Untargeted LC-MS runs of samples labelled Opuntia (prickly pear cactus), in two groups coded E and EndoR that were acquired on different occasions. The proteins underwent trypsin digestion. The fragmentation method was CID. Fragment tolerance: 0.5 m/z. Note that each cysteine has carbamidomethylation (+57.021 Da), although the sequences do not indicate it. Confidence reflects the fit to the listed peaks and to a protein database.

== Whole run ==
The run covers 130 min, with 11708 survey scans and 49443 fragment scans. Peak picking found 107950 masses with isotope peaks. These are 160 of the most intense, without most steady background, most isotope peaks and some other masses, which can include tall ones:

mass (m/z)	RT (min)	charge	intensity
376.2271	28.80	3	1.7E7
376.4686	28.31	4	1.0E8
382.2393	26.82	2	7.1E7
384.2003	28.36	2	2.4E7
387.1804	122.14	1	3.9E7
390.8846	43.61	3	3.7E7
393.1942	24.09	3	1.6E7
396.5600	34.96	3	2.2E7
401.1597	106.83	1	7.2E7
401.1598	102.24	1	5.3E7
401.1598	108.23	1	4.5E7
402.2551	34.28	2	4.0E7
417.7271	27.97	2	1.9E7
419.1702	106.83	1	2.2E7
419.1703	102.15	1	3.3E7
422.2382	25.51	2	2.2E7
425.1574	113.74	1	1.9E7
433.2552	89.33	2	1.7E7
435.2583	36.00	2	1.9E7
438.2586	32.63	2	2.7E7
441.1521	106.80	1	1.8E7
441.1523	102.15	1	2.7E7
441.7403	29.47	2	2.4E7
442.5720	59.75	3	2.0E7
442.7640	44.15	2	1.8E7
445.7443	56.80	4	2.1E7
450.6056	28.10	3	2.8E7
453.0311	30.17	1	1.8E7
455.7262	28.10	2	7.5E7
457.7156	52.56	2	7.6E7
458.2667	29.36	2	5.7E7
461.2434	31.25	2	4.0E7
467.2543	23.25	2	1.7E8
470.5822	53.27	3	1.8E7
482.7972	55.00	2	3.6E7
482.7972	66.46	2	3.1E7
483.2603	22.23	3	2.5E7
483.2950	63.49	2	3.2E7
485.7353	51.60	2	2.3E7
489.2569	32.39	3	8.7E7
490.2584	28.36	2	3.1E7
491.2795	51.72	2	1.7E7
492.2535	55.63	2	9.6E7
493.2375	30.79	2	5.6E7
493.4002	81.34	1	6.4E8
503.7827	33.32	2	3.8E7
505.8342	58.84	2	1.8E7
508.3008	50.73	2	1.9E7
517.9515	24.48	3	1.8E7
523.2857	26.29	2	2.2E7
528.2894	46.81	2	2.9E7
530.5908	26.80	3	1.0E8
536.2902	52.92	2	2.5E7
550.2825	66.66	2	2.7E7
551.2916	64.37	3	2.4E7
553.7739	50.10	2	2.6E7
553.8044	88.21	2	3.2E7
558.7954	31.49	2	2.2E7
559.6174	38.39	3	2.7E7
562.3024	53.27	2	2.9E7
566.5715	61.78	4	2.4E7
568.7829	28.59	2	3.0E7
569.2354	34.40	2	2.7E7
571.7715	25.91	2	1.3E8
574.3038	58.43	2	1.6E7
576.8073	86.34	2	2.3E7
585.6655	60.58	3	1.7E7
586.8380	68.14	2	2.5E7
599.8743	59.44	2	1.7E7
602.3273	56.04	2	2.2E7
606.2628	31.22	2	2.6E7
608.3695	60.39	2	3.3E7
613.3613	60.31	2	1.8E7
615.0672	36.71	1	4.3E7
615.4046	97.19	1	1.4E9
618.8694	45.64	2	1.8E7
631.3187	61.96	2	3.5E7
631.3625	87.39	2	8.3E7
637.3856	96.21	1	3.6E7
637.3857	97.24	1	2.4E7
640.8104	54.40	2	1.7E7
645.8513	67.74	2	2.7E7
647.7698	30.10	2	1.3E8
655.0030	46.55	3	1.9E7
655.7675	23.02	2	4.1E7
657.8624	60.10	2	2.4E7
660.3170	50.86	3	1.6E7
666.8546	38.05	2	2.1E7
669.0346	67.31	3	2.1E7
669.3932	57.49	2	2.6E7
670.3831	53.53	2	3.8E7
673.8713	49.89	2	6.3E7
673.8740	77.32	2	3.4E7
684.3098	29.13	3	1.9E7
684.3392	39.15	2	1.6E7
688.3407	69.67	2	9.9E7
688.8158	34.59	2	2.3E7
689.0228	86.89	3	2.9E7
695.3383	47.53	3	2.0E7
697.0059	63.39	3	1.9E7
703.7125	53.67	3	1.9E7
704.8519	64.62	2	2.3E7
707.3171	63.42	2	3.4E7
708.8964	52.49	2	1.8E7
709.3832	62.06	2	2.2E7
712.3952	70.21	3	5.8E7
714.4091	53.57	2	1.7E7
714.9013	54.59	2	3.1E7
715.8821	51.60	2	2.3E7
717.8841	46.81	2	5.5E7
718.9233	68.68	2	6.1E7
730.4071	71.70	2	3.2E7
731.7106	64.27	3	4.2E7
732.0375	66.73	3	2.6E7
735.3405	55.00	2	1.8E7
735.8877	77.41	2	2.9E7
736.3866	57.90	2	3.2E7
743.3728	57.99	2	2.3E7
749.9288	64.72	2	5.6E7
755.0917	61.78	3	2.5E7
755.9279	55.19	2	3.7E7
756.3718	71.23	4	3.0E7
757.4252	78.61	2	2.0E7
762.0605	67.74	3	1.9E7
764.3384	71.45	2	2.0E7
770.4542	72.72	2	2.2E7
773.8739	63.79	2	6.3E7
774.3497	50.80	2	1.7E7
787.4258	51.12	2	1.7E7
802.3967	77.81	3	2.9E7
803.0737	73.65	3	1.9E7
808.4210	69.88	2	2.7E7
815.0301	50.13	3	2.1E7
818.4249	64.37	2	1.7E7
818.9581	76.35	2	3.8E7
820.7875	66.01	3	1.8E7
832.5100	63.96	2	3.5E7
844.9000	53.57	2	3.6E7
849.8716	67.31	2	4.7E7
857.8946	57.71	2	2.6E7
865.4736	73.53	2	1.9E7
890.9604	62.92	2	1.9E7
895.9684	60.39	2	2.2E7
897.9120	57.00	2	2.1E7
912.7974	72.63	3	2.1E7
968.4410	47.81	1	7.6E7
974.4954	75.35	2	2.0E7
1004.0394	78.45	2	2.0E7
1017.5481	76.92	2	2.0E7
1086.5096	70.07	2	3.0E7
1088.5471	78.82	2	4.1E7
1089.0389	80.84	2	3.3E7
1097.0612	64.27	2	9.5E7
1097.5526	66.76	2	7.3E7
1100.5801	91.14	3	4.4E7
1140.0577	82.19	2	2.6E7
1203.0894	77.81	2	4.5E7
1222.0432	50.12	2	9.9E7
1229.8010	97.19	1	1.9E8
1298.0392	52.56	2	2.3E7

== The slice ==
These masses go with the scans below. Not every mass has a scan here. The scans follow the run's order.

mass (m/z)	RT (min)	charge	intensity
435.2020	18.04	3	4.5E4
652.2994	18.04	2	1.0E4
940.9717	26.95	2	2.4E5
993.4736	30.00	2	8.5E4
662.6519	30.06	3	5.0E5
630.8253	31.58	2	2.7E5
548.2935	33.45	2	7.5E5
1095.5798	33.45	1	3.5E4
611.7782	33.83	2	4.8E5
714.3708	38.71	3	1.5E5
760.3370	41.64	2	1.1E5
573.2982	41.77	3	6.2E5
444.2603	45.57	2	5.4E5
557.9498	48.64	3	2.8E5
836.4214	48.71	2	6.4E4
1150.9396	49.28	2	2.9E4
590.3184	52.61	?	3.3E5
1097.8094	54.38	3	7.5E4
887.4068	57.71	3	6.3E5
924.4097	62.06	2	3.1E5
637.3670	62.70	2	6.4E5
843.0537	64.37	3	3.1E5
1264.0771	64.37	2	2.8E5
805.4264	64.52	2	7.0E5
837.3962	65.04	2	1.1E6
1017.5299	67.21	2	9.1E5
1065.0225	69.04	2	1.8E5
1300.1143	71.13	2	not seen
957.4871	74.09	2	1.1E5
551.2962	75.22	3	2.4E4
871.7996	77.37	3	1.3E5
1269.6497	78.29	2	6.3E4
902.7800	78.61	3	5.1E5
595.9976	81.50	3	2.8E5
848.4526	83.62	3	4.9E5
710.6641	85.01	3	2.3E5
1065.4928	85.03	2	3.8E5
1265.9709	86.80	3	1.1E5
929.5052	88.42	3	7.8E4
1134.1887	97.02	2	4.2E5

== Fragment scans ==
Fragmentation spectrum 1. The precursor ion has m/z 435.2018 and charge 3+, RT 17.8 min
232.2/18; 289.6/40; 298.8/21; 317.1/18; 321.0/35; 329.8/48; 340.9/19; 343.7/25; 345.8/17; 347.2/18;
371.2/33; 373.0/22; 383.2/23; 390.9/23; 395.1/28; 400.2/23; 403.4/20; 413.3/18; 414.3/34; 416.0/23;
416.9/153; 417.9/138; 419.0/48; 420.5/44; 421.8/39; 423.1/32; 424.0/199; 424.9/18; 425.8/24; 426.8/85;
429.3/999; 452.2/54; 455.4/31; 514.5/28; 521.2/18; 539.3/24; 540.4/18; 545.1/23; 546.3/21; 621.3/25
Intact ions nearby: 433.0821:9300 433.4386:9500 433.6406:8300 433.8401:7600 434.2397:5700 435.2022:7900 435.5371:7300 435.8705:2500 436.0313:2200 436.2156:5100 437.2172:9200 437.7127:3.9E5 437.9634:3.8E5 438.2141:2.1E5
Best candidate: KAESEYGSGYGR
Reliability: confident
Annotation: 383.2 is b7^2+, 395.1 is y3, 426.8 is b8^2+, 429.3 is precursor-18^3+, 452.2 is y4, 539.3 is y5, 545.1 is b5

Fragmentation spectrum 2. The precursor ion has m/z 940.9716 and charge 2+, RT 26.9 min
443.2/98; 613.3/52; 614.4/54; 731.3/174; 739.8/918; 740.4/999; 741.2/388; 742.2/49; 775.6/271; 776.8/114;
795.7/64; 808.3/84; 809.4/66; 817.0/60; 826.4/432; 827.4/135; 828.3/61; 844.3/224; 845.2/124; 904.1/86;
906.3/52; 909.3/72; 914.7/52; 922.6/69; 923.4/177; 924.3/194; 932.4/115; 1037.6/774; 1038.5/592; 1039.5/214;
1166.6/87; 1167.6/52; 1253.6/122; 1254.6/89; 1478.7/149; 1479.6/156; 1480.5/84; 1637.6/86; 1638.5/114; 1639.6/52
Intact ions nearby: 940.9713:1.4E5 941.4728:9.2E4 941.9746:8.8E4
Best candidate: TETAPQSEPQAQAVAQPK
Reliability: confident
Annotation: 443.2 is y4, 613.3 is y6, 739.8 is y14^2+, 775.6 is y15^2+, 817.0 is y16-18^2+, 826.4 is b8-18 or y16^2+, 844.3 is b8, 845.2 is b8 13C, 922.6 is y9-18, 923.4 is y9-17 or b9-18, 924.3 is b9-17, 1037.6 is y10, 1038.5 is y10 13C, 1166.6 is y11, 1167.6 is y11 13C, 1253.6 is y12, 1254.6 is y12 13C, 1478.7 is y14, 1479.6 is y14 13C, 1637.6 is b16

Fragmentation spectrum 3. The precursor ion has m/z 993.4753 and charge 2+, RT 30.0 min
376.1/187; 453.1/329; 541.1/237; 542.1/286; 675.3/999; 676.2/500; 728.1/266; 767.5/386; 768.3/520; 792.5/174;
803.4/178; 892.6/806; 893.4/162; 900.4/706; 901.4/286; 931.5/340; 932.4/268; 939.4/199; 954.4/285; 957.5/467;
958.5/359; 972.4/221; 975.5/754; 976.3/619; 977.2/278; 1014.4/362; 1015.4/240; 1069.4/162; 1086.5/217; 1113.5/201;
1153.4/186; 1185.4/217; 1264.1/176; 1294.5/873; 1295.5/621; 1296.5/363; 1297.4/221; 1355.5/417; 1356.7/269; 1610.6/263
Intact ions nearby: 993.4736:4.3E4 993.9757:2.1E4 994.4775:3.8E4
Best candidate: SDSLEVGNAVNPKPSDNDK
Reliability: confident
Annotation: 376.1 is y3, 675.3 is y6, 676.2 is y6 13C, 728.1 is y14^2+, 792.5 is y15^2+, 803.4 is y7, 892.6 is y17^2+, 900.4 is y8, 901.4 is y8 13C, 954.4 is b10-18, 972.4 is b10, 1014.4 is y9, 1015.4 is y9 13C, 1069.4 is b11-17, 1086.5 is b11, 1113.5 is y10, 1355.5 is y13, 1356.7 is y13 13C, 1610.6 is b16

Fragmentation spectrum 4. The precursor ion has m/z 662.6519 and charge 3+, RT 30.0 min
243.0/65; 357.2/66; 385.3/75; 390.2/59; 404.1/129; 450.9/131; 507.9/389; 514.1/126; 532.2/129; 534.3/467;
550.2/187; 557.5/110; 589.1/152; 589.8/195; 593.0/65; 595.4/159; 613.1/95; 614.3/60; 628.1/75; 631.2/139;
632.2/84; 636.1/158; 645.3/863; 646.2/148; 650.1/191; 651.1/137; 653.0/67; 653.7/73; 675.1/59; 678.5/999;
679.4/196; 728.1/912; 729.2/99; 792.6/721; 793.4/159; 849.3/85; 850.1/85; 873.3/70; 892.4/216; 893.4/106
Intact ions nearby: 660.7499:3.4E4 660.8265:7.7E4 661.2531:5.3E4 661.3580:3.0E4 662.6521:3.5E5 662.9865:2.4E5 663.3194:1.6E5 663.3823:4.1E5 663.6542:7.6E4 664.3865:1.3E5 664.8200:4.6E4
Same neutral mass as scan 3, in a different charge state and at about the same time. Shared peaks include that scan's y6, y14^2+, y15^2+ and y17^2+.
Best candidate: SDSLEVGNAVNPKPSDNDK
Reliability: confident
Annotation: 385.3 is b4-18, 450.9 is y8^2+, 507.9 is y9^2+, 514.1 is b5-18, 532.2 is b5, 557.5 is y10^2+, 593.0 is y11^2+, 595.4 is y17^3+, 631.2 is b6, 650.1 is y12^2+, 675.1 is y6, 678.5 is y13^2+, 728.1 is y14^2+, 792.6 is y15^2+, 849.3 is y16^2+, 873.3 is b9, 892.4 is y17^2+

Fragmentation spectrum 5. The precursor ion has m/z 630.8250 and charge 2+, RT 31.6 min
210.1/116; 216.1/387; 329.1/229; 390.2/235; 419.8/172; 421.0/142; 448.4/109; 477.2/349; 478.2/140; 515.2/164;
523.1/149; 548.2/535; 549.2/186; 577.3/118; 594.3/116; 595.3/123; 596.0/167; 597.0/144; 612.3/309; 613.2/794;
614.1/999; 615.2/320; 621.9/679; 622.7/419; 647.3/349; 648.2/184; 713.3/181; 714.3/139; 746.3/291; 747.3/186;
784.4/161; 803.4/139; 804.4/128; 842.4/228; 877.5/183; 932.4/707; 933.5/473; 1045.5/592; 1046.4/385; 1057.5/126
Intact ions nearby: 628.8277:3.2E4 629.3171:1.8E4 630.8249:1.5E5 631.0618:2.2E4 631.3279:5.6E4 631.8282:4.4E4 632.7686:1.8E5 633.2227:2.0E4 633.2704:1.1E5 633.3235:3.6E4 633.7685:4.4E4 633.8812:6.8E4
Best candidate: SQIGEVVASGEGK
Reliability: confident
Annotation: 216.1 is b2, 329.1 is b3, 390.2 is y4, 477.2 is y5, 478.2 is y5 13C, 515.2 is b5, 548.2 is y6, 549.2 is y6 13C, 621.9 is precursor-18^2+, 647.3 is y7, 648.2 is y7 13C, 713.3 is b7, 746.3 is y8, 784.4 is b8, 932.4 is y10, 933.5 is y10 13C, 1045.5 is y11, 1046.4 is y11 13C, 1057.5 is b11

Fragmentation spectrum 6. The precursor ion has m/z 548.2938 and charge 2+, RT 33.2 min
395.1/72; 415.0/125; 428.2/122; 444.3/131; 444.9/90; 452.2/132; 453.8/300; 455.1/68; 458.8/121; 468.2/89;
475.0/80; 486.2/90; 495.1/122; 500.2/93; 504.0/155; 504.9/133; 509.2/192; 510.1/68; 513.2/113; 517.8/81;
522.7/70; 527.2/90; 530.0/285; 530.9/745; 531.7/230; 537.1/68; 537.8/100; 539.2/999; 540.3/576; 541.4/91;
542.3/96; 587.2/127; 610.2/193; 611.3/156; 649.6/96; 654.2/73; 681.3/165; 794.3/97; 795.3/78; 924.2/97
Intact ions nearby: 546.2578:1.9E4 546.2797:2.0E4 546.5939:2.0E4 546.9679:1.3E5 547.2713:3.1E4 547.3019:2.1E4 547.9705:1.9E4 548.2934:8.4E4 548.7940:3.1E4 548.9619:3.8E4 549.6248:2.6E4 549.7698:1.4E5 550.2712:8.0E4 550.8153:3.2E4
Best candidate: STILATGGYGR
Reliability: confident
Annotation: 395.1 is y3, 452.2 is y4, 468.2 is b5-18, 486.2 is b5, 509.2 is y5, 510.1 is y5 13C, 539.2 is precursor-18^2+, 587.2 is b6, 610.2 is y6, 681.3 is y7, 794.3 is y8

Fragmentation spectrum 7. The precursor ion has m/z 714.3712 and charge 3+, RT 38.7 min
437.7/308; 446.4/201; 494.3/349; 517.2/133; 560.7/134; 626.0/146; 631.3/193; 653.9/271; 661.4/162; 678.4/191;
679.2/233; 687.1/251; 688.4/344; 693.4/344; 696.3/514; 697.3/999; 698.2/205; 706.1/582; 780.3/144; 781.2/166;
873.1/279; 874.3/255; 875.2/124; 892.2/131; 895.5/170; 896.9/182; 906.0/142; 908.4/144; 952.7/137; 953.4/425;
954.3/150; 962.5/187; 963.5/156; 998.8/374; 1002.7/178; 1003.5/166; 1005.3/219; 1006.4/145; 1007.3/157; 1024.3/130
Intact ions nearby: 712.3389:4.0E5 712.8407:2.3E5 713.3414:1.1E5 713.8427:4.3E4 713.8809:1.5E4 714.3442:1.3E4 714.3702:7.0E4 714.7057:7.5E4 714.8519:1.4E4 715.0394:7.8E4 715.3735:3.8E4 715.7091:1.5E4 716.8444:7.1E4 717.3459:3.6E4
Best candidate: HVDPENVTIIDQSPHQLAK
Reliability: confident
Annotation: 494.3 is b9-18^2+, 693.4 is y6, 780.3 is y7, 895.5 is y16^2+, 906.0 is b16^2+, 908.4 is y8, 953.4 is y17^2+ or b17-18^2+, 962.5 is b17^2+, 1002.7 is y18^2+

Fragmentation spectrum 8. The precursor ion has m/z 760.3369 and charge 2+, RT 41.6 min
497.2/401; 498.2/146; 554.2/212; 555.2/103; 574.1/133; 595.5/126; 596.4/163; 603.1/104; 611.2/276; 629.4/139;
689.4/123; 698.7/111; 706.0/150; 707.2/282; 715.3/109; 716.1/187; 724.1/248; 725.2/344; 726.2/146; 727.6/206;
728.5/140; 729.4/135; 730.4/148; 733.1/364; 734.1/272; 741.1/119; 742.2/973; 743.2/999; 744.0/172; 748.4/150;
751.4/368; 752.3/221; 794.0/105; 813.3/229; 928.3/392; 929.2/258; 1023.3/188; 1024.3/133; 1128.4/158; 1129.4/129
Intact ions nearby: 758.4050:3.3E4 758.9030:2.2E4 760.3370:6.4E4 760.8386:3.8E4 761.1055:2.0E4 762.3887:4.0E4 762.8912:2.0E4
Best candidate: DFESLDSDGGPGPAR
Reliability: confident
Annotation: 497.2 is y5, 498.2 is y5 13C, 554.2 is y6, 555.2 is y6 13C, 574.1 is b5-18, 611.2 is y7, 629.4 is y13^2+, 707.2 is b6, 726.2 is y8, 751.4 is precursor-18^2+, 813.3 is y9, 928.3 is y10, 929.2 is y10 13C, 1023.3 is b10, 1024.3 is b10 13C, 1128.4 is y12, 1129.4 is y12 13C

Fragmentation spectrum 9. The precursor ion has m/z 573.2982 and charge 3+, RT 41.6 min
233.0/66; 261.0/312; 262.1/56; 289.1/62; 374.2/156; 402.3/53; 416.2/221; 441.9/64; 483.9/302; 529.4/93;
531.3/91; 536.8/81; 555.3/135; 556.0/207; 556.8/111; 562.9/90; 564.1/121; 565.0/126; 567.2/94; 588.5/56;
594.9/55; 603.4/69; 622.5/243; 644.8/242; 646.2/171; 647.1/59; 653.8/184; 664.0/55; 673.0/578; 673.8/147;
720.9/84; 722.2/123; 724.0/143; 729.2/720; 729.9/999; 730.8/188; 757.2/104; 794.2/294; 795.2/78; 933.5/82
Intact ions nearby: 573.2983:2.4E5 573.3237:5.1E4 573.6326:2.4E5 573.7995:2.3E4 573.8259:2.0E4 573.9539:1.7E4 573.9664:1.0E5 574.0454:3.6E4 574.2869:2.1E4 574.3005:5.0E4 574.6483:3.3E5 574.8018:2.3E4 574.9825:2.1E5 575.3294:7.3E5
Best candidate: MEITSKPTALDEINR
Reliability: confident
Annotation: 233.0 is a2, 261.0 is b2, 289.1 is y2, 374.2 is b3, 402.3 is y3, 531.3 is y4, 536.8 is b10^2+, 567.2 is precursor-18^3+, 622.5 is y11^2+, 646.2 is y5, 647.1 is y5 13C, 664.0 is y12-18^2+, 673.0 is y12^2+, 729.9 is y13^2+, 794.2 is y14^2+

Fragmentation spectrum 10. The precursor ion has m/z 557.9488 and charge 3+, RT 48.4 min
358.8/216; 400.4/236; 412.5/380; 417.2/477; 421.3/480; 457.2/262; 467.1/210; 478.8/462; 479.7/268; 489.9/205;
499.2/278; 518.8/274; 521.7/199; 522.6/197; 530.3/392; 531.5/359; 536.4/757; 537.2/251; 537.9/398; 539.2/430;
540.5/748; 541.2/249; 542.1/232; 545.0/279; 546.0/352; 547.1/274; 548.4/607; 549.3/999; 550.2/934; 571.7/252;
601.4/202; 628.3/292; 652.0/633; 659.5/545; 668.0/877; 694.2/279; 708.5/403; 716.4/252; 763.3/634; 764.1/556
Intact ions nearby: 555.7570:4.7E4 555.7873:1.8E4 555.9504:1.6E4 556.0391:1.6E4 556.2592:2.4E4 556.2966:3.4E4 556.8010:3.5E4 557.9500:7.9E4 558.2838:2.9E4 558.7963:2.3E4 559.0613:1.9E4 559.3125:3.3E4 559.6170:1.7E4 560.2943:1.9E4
Best candidate: VHSIQEFDDALQAAK
Reliability: confident
Annotation: 358.8 is y7^2+, 417.2 is y4, 421.3 is b7^2+, 478.8 is b8^2+, 489.9 is y9^2+, 530.3 is y5, 536.4 is b9^2+, 571.7 is b10^2+, 601.4 is y6, 628.3 is b11^2+, 694.2 is b6, 716.4 is y7, 763.3 is b14^2+

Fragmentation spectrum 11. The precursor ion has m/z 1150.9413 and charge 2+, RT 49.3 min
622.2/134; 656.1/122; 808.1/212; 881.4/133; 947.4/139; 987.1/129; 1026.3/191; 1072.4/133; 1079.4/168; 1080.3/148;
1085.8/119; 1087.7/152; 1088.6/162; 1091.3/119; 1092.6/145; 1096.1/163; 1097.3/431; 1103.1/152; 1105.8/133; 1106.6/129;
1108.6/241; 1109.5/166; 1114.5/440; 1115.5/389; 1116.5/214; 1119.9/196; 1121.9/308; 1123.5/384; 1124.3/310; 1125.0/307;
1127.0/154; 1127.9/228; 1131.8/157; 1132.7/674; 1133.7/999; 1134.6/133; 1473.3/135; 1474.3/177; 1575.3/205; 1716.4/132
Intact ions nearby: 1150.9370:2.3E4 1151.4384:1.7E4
Best candidate: MPVAGEAATGCDDSMWCGDDR
Reliability: probable
Annotation: 622.2 is y5, 656.1 is b7, 808.1 is y6, 1026.3 is y8, 1085.8 is y20^2+, 1123.5 is y9-18, 1124.3 is y9-18 13C, 1473.3 is y12, 1716.4 is y15

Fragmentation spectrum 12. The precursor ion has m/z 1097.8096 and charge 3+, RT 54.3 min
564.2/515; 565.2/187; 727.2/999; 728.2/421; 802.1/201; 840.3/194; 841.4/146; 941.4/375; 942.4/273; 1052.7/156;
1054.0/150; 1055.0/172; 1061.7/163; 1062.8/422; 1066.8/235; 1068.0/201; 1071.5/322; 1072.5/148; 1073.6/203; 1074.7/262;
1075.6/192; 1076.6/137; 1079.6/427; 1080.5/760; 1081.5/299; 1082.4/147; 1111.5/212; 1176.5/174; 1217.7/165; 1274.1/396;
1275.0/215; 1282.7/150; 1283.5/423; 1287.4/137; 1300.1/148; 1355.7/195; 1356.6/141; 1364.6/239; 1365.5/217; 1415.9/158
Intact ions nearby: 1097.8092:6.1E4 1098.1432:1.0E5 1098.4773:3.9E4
Best candidate: ENSMGSIQEDSKEGEGEDEEGLTIYPYER
Reliability: probable
Annotation: 564.2 is y4, 565.2 is y4 13C, 727.2 is y5, 728.2 is y5 13C, 840.3 is y6, 941.4 is y7, 942.4 is y7 13C, 1055.0 is y28^3+, 1111.5 is y9, 1176.5 is b22^2+, 1274.1 is b24-18^2+, 1283.5 is b24^2+, 1287.4 is y22^2+, 1355.7 is b25-18^2+, 1364.6 is b25^2+, 1415.9 is y25^2+

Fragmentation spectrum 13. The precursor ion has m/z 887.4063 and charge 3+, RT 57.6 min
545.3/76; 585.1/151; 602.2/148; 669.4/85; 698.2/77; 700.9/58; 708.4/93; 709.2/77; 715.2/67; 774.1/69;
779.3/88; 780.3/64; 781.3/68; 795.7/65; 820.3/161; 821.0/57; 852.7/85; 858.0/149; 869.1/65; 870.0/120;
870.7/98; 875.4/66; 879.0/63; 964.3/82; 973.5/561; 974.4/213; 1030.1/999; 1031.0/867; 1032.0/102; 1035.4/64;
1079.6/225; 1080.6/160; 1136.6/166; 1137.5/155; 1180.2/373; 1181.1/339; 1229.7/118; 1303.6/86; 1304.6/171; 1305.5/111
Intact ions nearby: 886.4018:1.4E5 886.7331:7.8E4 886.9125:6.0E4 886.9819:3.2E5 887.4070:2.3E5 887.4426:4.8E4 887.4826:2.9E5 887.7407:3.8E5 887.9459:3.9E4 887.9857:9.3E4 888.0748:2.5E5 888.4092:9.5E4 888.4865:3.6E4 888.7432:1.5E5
Best candidate: SDVSNVICADEFEYKDPVDGSVSK
Reliability: probable
Annotation: 585.1 is b6-17, 602.2 is b6, 669.4 is b12^2+, 820.3 is y22^3+, 858.0 is y15^2+, 875.4 is b8, 973.5 is y17^2+, 1030.1 is y18^2+, 1035.4 is b18^2+, 1079.6 is y19^2+, 1136.6 is y20^2+, 1180.2 is y21^2+, 1229.7 is y22^2+

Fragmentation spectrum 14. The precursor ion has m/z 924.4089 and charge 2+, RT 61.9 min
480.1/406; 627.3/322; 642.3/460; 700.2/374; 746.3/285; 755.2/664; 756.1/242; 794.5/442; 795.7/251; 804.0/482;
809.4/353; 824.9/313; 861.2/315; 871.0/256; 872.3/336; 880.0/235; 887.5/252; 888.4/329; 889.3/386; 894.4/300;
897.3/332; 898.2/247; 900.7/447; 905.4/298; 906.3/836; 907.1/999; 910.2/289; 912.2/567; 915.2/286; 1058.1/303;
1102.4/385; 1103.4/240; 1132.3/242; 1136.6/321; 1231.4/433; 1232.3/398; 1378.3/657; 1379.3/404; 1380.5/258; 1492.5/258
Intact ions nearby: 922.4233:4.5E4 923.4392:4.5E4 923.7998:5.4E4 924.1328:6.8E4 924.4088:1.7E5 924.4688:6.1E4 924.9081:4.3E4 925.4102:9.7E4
Best candidate: AEGVLFEDDGDGYGFTR
Reliability: confident
Annotation: 480.1 is y4, 700.2 is y6, 746.3 is b7, 861.2 is b8, 872.3 is y8, 880.0 is y16-18^2+, 889.3 is y16^2+, 915.2 is precursor-18^2+, 1102.4 is y10, 1103.4 is y10 13C, 1231.4 is y11, 1232.3 is y11 13C, 1378.3 is y12, 1379.3 is y12 13C

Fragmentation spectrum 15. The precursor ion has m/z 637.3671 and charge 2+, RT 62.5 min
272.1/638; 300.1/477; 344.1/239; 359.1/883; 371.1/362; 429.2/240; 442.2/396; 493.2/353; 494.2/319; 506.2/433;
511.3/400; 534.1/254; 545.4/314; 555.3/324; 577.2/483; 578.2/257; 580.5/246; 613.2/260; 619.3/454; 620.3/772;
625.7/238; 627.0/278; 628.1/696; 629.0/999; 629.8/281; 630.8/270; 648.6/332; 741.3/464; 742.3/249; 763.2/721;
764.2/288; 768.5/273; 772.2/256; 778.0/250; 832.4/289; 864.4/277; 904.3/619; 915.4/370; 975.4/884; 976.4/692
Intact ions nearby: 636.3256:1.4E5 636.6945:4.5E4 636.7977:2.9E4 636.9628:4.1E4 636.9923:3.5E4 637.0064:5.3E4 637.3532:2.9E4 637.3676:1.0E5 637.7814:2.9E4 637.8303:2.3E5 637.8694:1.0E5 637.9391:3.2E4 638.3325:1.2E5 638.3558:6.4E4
Best candidate: ALVNLSVAFSPR
Reliability: confident
Annotation: 272.1 is y2, 359.1 is y3, 493.2 is b5-18, 506.2 is y4, 511.3 is b5, 545.4 is y10^2+, 577.2 is y5, 628.1 is precursor-18^2+, 763.2 is y7, 764.2 is y7 13C, 768.5 is b8, 915.4 is b9

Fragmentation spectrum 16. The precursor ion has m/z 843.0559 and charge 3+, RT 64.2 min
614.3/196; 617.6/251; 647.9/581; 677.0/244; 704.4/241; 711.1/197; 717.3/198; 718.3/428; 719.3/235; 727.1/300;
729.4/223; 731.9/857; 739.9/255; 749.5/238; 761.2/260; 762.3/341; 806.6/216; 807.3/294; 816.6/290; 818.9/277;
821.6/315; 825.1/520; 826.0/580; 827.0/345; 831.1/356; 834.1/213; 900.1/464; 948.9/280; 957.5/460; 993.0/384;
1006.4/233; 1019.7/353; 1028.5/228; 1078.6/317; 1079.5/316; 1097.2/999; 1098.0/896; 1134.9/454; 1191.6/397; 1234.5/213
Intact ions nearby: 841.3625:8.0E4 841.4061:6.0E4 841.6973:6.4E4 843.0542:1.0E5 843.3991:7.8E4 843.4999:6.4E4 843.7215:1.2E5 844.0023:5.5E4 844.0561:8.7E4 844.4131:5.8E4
Best candidate: SGLLTAADYNNLCQCENLDDIK
Reliability: confident
Annotation: 614.3 is b7, 617.6 is b12^2+, 647.9 is y10^2+, 704.4 is y11^2+, 717.3 is y6, 729.4 is b8, 761.2 is y12^2+ or b14^2+, 818.9 is y13^2+, 900.1 is y14^2+, 957.5 is y15^2+, 993.0 is y16^2+, 1006.4 is y8 or b10, 1019.7 is b18^2+, 1028.5 is y17^2+

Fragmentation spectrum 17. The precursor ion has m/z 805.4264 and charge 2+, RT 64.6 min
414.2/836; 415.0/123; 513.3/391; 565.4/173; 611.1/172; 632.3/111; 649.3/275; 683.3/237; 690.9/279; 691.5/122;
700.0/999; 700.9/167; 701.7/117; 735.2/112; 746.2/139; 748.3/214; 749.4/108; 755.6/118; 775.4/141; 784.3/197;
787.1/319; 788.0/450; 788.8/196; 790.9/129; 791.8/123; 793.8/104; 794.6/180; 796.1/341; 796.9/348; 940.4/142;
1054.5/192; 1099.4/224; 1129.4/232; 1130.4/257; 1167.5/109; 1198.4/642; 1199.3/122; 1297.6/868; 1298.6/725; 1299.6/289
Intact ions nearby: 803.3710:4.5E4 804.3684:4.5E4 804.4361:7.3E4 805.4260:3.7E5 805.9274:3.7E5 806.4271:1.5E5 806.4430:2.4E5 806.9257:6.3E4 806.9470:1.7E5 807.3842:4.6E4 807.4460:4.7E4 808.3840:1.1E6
Best candidate: NPTPAPTDALSLLN(+0.98)GK
Reliability: possible
Annotation: 414.2 is y4-18, 415.0 is y4-18 13C, 565.4 is y11^2+, 632.3 is y6, 649.3 is y13^2+, 700.0 is y14^2+, 748.3 is y15^2+, 796.1 is precursor-18^2+, 1129.4 is y11, 1297.6 is y13, 1298.6 is y13 13C

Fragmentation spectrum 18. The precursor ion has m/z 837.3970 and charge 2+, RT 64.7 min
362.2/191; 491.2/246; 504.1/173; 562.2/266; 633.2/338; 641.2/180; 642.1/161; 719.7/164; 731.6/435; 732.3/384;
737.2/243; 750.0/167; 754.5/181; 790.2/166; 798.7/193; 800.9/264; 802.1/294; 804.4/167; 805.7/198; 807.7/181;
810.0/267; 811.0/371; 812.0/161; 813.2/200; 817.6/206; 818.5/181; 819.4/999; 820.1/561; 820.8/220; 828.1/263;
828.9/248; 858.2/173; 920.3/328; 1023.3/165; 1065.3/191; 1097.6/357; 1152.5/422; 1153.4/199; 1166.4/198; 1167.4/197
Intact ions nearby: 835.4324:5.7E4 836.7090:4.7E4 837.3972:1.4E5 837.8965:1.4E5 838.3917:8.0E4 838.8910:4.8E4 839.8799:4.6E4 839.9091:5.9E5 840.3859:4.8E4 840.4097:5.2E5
Best candidate: GFAFVTMSTVEEAER
Reliability: probable
Annotation: 504.1 is y4 or b5-18, 633.2 is y5, 732.3 is y6, 920.3 is y8, 1152.5 is y10, 1153.4 is y10 13C

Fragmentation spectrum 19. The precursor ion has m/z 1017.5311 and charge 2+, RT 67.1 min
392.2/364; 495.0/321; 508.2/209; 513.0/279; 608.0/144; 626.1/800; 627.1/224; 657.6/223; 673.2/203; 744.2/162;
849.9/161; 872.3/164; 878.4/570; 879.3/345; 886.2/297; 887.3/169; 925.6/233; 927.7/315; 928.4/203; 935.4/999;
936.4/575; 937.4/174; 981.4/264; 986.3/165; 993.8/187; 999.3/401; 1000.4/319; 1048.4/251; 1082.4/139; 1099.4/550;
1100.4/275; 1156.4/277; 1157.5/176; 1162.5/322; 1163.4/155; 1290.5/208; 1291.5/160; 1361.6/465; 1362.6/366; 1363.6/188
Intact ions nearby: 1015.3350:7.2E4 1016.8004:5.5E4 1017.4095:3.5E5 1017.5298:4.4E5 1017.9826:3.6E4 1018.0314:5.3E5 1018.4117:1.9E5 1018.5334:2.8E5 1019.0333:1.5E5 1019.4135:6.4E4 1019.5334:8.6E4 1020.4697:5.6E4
Best candidate: AITCGAVAQNLGPCITFLK
Reliability: probable
Annotation: 508.2 is y4, 673.2 is b7, 744.2 is b8, 872.3 is b9, 878.4 is y7, 879.3 is y7 13C, 925.6 is y17^2+, 935.4 is y8, 936.4 is y8 13C, 986.3 is b10, 1048.4 is y9, 1082.4 is b11-17, 1099.4 is b11, 1100.4 is b11 13C, 1156.4 is b12, 1157.5 is b12 13C, 1162.5 is y10, 1163.4 is y10 13C, 1290.5 is y11, 1291.5 is y11 13C, 1361.6 is y12, 1362.6 is y12 13C

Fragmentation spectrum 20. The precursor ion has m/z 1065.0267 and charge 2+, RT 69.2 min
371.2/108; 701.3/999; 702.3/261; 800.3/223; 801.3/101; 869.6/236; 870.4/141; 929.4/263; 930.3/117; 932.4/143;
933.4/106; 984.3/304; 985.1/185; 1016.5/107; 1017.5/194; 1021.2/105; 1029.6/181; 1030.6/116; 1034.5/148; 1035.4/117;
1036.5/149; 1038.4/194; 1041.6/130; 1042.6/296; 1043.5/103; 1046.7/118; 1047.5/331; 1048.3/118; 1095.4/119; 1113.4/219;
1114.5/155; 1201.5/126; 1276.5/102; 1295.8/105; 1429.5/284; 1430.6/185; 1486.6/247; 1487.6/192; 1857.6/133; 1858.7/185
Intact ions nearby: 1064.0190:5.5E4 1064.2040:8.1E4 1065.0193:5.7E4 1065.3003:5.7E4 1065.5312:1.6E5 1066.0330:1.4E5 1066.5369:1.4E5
Best candidate: DQISLSFGDAYGNQVYVPR
Reliability: possible
Annotation: 371.2 is y3, 932.4 is y8, 933.4 is y8 13C, 1016.5 is b10-18, 1017.5 is b10-17, 1034.5 is b10, 1035.4 is b10 13C, 1095.4 is y9, 1857.6 is b17, 1858.7 is b17 13C

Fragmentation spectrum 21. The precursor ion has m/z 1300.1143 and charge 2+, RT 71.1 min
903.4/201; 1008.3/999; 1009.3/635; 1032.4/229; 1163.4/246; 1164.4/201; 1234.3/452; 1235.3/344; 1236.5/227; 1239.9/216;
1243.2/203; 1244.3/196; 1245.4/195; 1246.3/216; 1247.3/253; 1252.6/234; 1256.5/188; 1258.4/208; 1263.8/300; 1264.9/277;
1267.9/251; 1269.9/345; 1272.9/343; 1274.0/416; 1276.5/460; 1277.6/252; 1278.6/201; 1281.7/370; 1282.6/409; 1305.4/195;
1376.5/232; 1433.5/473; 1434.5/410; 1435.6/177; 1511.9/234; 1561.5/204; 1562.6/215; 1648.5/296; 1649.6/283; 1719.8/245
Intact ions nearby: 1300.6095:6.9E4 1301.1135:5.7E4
Best candidate: MVVSTYQAASGAGAAAMEELEQQTR
Reliability: probable
Annotation: 903.4 is y7, 1032.4 is y8, 1163.4 is y9, 1164.4 is y9 13C, 1234.3 is y10, 1235.3 is y10 13C, 1276.5 is b14-18, 1277.6 is b14-18 13C, 1305.4 is y11, 1376.5 is y12, 1433.5 is y13, 1434.5 is y13 13C, 1561.5 is y15, 1562.6 is y15 13C, 1648.5 is y16, 1649.6 is y16 13C, 1719.8 is y17

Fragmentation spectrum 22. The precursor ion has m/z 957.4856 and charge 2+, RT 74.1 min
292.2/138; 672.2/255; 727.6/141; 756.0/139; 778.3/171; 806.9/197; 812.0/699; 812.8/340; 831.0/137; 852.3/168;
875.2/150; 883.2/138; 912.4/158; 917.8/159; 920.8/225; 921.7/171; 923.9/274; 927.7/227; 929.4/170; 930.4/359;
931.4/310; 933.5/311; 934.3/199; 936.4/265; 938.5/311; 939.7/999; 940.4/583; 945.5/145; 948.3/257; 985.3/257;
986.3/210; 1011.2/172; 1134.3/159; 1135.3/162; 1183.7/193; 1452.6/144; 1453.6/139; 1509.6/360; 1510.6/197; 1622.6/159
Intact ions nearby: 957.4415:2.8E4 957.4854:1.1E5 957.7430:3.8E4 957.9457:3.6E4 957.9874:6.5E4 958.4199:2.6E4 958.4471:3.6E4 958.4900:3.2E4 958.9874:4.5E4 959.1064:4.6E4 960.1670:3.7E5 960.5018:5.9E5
Best candidate: YQIGPEQIEALYQYAK
Reliability: probable
Annotation: 292.2 is b2, 672.2 is y5, 812.0 is y14^2+, 912.4 is b8-17, 929.4 is b8, 948.3 is precursor-18^2+, 985.3 is y8, 1452.6 is y12, 1453.6 is y12 13C, 1509.6 is y13, 1510.6 is y13 13C, 1622.6 is y14

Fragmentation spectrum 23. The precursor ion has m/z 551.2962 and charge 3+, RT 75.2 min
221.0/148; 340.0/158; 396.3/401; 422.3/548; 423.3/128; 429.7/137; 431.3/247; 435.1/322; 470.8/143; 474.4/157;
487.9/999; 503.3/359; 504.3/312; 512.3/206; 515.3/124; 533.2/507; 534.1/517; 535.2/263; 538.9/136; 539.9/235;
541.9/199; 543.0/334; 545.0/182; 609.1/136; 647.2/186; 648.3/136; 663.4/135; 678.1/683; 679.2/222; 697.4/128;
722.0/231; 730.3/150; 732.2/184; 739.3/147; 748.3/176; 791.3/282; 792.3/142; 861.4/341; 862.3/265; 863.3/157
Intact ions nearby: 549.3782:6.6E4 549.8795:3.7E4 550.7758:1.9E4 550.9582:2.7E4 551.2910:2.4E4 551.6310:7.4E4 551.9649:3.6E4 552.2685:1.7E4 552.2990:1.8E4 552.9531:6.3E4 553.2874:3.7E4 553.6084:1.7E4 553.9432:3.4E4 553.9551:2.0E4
Best candidate: KYELLTIIQDMER
Reliability: confident
Annotation: 396.3 is y6^2+, 422.3 is b7-18^2+, 431.3 is b7^2+, 435.1 is y3, 487.9 is b8^2+, 503.3 is y8^2+, 534.1 is b4, 609.1 is b10^2+, 647.2 is b5, 678.1 is y5, 679.2 is y5 13C, 730.3 is b6-18 or b12-18^2+, 739.3 is b12^2+, 748.3 is b6, 791.3 is y6, 792.3 is y6 13C, 861.4 is b7

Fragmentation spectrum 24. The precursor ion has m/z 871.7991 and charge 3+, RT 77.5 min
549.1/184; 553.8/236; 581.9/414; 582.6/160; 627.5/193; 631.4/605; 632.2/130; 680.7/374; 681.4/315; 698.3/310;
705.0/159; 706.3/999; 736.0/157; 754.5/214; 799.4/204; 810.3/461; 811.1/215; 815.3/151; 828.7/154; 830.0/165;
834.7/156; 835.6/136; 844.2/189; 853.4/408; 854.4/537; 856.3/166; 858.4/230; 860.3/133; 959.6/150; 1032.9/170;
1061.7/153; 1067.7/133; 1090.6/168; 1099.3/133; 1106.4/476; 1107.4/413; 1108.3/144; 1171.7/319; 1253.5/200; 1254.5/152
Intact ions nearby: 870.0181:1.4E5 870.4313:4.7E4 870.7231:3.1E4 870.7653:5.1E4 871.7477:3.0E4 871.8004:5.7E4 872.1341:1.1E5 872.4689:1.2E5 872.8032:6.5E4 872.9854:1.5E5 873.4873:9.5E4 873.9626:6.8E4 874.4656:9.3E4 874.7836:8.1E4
Best candidate: LLAEAASHGAQLVVFPEAFIGGYPR
Reliability: probable
Annotation: 549.1 is y5, 553.8 is y10^2+, 581.9 is b12^2+, 631.4 is b13^2+, 680.7 is b14^2+, 706.3 is y20^3+, 754.5 is b15^2+, 858.4 is b17-18^2+, 1032.9 is b20^2+, 1061.7 is b21^2+, 1106.4 is y10, 1107.4 is y10 13C, 1171.7 is b23^2+, 1253.5 is y11, 1254.5 is y11 13C

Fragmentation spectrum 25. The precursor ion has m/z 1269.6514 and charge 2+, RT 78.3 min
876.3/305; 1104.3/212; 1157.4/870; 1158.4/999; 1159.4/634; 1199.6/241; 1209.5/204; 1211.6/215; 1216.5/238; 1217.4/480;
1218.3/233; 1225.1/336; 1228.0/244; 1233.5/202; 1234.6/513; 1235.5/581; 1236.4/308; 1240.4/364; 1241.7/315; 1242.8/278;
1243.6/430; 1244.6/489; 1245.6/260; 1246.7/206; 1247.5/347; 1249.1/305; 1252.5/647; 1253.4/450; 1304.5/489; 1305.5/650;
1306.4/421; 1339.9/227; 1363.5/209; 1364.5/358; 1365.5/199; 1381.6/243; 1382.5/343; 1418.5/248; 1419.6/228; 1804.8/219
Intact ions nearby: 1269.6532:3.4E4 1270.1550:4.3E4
Best candidate: LYQMQESGALLFPAINVNDSVTK
Reliability: possible
Annotation: 876.3 is y8, 1104.3 is b10-17, 1157.4 is y11, 1216.5 is b11-18, 1234.6 is b11, 1304.5 is y12, 1363.5 is b12-18, 1381.6 is b12

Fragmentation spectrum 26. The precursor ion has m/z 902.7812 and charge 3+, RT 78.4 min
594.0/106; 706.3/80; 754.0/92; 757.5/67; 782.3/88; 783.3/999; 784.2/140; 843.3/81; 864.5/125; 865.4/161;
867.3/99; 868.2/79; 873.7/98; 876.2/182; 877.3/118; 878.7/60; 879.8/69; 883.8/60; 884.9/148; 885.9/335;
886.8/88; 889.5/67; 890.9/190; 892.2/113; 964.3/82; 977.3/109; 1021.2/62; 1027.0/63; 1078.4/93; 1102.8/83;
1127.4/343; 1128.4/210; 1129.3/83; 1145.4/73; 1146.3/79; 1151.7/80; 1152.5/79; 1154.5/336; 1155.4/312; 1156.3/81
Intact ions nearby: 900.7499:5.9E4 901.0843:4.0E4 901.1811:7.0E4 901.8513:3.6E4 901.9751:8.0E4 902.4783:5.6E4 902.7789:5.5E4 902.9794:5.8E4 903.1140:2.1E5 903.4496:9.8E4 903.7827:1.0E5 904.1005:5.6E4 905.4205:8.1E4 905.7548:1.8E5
Best candidate: no reliable match

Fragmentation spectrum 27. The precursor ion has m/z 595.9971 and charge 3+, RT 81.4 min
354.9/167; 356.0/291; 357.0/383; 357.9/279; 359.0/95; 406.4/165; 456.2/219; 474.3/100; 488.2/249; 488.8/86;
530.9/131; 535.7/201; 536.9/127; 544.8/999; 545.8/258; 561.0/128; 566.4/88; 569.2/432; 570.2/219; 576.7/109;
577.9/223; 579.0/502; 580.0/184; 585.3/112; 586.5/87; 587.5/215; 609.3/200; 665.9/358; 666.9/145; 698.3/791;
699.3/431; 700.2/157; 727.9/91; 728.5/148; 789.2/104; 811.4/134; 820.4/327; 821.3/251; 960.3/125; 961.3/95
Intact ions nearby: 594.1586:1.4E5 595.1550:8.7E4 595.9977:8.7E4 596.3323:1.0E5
Best candidate: KYPDLGDWLEIPVLK
Reliability: confident
Annotation: 406.4 is y7^2+, 456.2 is y4, 488.2 is b8^2+, 535.7 is b9-18^2+, 544.8 is b9^2+, 569.2 is y5, 570.2 is y5 13C, 585.3 is y10^2+, 609.3 is b10^2+, 665.9 is b11^2+, 698.3 is y6, 789.2 is b7, 811.4 is y7, 820.4 is b14^2+

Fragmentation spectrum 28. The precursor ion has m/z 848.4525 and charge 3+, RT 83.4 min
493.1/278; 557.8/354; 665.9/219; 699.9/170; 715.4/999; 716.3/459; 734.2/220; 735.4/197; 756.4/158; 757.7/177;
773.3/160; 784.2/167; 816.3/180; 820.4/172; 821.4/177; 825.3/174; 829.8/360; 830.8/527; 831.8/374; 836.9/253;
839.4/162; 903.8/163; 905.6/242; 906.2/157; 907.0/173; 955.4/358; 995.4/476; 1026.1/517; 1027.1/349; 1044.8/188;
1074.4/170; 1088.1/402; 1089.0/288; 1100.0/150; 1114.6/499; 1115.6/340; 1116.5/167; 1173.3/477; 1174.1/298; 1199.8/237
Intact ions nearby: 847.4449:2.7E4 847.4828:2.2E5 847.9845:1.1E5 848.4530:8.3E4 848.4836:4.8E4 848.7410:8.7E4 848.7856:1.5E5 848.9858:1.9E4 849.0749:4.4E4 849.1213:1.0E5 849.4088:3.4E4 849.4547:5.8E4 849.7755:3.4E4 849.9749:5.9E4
Best candidate: DSGFFGGHGIVGAQVPLGIGLAFAQK
Reliability: probable
Annotation: 493.1 is y4, 557.8 is y11^2+, 665.9 is b14^2+, 715.4 is b15^2+, 734.2 is y7, 820.4 is b17^2+, 905.6 is b19^2+, 995.4 is y21^2+, 1026.1 is b22^2+, 1074.4 is b11, 1100.0 is b23^2+, 1114.6 is y11, 1115.6 is y11 13C

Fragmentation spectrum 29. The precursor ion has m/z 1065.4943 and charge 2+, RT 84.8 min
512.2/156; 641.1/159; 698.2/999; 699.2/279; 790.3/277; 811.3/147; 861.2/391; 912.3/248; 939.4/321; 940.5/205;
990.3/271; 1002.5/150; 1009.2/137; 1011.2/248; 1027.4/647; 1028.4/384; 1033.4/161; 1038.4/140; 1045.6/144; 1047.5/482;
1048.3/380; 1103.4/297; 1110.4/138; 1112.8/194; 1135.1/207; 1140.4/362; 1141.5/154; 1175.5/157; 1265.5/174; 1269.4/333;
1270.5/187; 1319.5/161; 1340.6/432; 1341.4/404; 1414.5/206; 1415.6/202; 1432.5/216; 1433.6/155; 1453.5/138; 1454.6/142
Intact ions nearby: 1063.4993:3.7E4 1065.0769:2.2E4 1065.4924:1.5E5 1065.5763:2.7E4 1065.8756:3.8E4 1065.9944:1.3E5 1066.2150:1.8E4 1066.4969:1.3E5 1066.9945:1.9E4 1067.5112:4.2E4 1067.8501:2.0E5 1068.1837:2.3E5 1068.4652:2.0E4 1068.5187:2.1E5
Best candidate: EAFEEAIAELDTLGEDSYK
Reliability: confident
Annotation: 512.2 is y4, 641.1 is y5, 698.2 is y6, 699.2 is y6 13C, 790.3 is b7, 811.3 is y7, 861.2 is b8, 912.3 is y8, 990.3 is b9, 1009.2 is y9-18, 1027.4 is y9, 1028.4 is y9 13C, 1103.4 is b10, 1140.4 is y10, 1141.5 is y10 13C, 1269.4 is y11, 1270.5 is y11 13C, 1319.5 is b12, 1340.6 is y12, 1341.4 is y12 13C, 1414.5 is b13-18, 1415.6 is b13-18 13C, 1432.5 is b13, 1433.6 is b13 13C, 1453.5 is y13, 1454.6 is y13 13C

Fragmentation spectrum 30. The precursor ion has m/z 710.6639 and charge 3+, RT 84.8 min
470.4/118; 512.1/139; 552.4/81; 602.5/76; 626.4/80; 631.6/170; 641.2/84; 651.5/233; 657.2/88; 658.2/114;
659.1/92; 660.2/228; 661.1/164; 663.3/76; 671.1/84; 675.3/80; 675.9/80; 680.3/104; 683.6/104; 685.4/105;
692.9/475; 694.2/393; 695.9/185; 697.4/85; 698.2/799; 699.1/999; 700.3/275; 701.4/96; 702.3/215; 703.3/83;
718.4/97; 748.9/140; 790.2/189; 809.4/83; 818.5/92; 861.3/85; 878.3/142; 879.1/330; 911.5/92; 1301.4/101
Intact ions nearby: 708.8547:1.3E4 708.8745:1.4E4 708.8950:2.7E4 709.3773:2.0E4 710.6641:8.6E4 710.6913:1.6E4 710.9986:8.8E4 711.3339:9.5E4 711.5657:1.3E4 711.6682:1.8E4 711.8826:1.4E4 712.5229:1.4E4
Same neutral mass as scan 29, in a different charge state and at about the same time. The peaks in common include that scan's b7, b8, y4, y5 and y6.
Best candidate: EAFEEAIAELDTLGEDSYK
Reliability: probable
Annotation: 512.1 is y4, 552.4 is b10^2+, 626.4 is y11-18^2+, 641.2 is y5, 651.5 is b12-18^2+, 660.2 is b12^2+, 671.1 is y12^2+, 698.2 is y6, 718.4 is y13-18^2+, 790.2 is b7, 818.5 is y15-18^2+, 861.3 is b8

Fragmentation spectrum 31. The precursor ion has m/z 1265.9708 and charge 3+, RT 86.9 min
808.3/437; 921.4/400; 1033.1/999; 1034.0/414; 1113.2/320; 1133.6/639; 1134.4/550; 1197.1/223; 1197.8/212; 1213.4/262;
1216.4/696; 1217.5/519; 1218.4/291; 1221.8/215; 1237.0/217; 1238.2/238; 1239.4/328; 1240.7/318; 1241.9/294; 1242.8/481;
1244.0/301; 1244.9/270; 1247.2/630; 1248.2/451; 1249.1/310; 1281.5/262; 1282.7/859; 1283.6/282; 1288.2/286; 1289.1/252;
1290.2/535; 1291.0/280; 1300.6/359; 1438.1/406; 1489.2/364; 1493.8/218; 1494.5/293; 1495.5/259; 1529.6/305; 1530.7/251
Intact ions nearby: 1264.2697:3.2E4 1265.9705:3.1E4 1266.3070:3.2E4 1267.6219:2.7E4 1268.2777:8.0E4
Best candidate: SAPQLIDAHAPELSVPGFADTGSMWPVVLPTYGGASR as its M+1 isotope
Reliability: possible
Annotation: 808.3 is y8, 921.4 is y9, 1133.6 is y22^2+, 1197.1 is b24^2+, 1213.4 is b12-17, 1216.4 is y12, 1217.5 is y12 13C, 1281.5 is b25-17^2+ or b25-18^2+, 1290.2 is b25^2+, 1438.1 is b28^2+, 1494.5 is b29^2+, 1529.6 is b15, 1530.7 is b15 13C

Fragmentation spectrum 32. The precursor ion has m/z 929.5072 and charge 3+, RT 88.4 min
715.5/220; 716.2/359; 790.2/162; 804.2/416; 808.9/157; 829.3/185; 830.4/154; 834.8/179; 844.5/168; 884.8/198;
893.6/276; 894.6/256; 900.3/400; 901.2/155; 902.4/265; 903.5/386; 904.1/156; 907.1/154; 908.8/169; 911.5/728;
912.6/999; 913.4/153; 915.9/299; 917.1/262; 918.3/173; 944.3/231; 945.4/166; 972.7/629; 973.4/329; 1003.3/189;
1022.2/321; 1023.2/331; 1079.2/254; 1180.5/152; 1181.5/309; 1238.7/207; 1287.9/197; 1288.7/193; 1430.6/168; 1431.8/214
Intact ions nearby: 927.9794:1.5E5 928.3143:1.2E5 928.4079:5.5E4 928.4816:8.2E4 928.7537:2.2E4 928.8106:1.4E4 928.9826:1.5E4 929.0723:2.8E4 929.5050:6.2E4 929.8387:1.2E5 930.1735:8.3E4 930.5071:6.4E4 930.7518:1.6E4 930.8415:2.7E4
Best candidate: PDVDGFLVGGASLKPEFIDIINAATVK
Reliability: probable
Annotation: 716.2 is y7, 829.3 is y8, 900.3 is b9, 901.2 is b9 13C, 915.9 is y17^2+, 944.3 is y9 or y18^2+, 972.7 is y19^2+, 1022.2 is y20^2+, 1180.5 is y23^2+, 1287.9 is y25^2+, 1430.6 is y13

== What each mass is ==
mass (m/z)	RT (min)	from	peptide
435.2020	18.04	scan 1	KAESEYGSGYGR
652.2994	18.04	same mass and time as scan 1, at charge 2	KAESEYGSGYGR
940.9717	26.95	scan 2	TETAPQSEPQAQAVAQPK
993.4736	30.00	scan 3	SDSLEVGNAVNPKPSDNDK
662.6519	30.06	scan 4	SDSLEVGNAVNPKPSDNDK
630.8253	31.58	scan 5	SQIGEVVASGEGK
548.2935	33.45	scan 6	STILATGGYGR
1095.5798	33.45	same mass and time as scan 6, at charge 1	STILATGGYGR
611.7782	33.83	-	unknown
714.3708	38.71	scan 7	HVDPENVTIIDQSPHQLAK
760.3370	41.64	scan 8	DFESLDSDGGPGPAR
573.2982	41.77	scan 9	MEITSKPTALDEINR
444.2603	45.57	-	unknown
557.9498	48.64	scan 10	VHSIQEFDDALQAAK
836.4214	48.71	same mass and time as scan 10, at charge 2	VHSIQEFDDALQAAK
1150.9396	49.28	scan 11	MPVAGEAATGCDDSMWCGDDR
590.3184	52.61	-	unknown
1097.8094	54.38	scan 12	ENSMGSIQEDSKEGEGEDEEGLTIYPYER
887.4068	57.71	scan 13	SDVSNVICADEFEYKDPVDGSVSK
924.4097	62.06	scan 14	AEGVLFEDDGDGYGFTR
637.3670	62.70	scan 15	ALVNLSVAFSPR
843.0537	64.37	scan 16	SGLLTAADYNNLCQCENLDDIK
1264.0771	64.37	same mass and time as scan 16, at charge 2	SGLLTAADYNNLCQCENLDDIK
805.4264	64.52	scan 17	NPTPAPTDALSLLN(+0.98)GK (uncertain)
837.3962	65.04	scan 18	GFAFVTMSTVEEAER
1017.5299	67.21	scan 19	AITCGAVAQNLGPCITFLK
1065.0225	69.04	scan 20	DQISLSFGDAYGNQVYVPR (uncertain)
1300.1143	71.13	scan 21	MVVSTYQAASGAGAAAMEELEQQTR
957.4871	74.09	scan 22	YQIGPEQIEALYQYAK
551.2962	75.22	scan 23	KYELLTIIQDMER
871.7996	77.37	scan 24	LLAEAASHGAQLVVFPEAFIGGYPR
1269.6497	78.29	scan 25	LYQMQESGALLFPAINVNDSVTK (uncertain)
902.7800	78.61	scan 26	unknown
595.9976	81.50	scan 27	KYPDLGDWLEIPVLK
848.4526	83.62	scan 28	DSGFFGGHGIVGAQVPLGIGLAFAQK
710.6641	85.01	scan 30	EAFEEAIAELDTLGEDSYK
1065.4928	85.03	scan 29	EAFEEAIAELDTLGEDSYK
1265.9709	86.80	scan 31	SAPQLIDAHAPELSVPGFADTGSMWPVVLPTYGGASR as its M+1 isotope (uncertain)
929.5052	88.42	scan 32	PDVDGFLVGGASLKPEFIDIINAATVK
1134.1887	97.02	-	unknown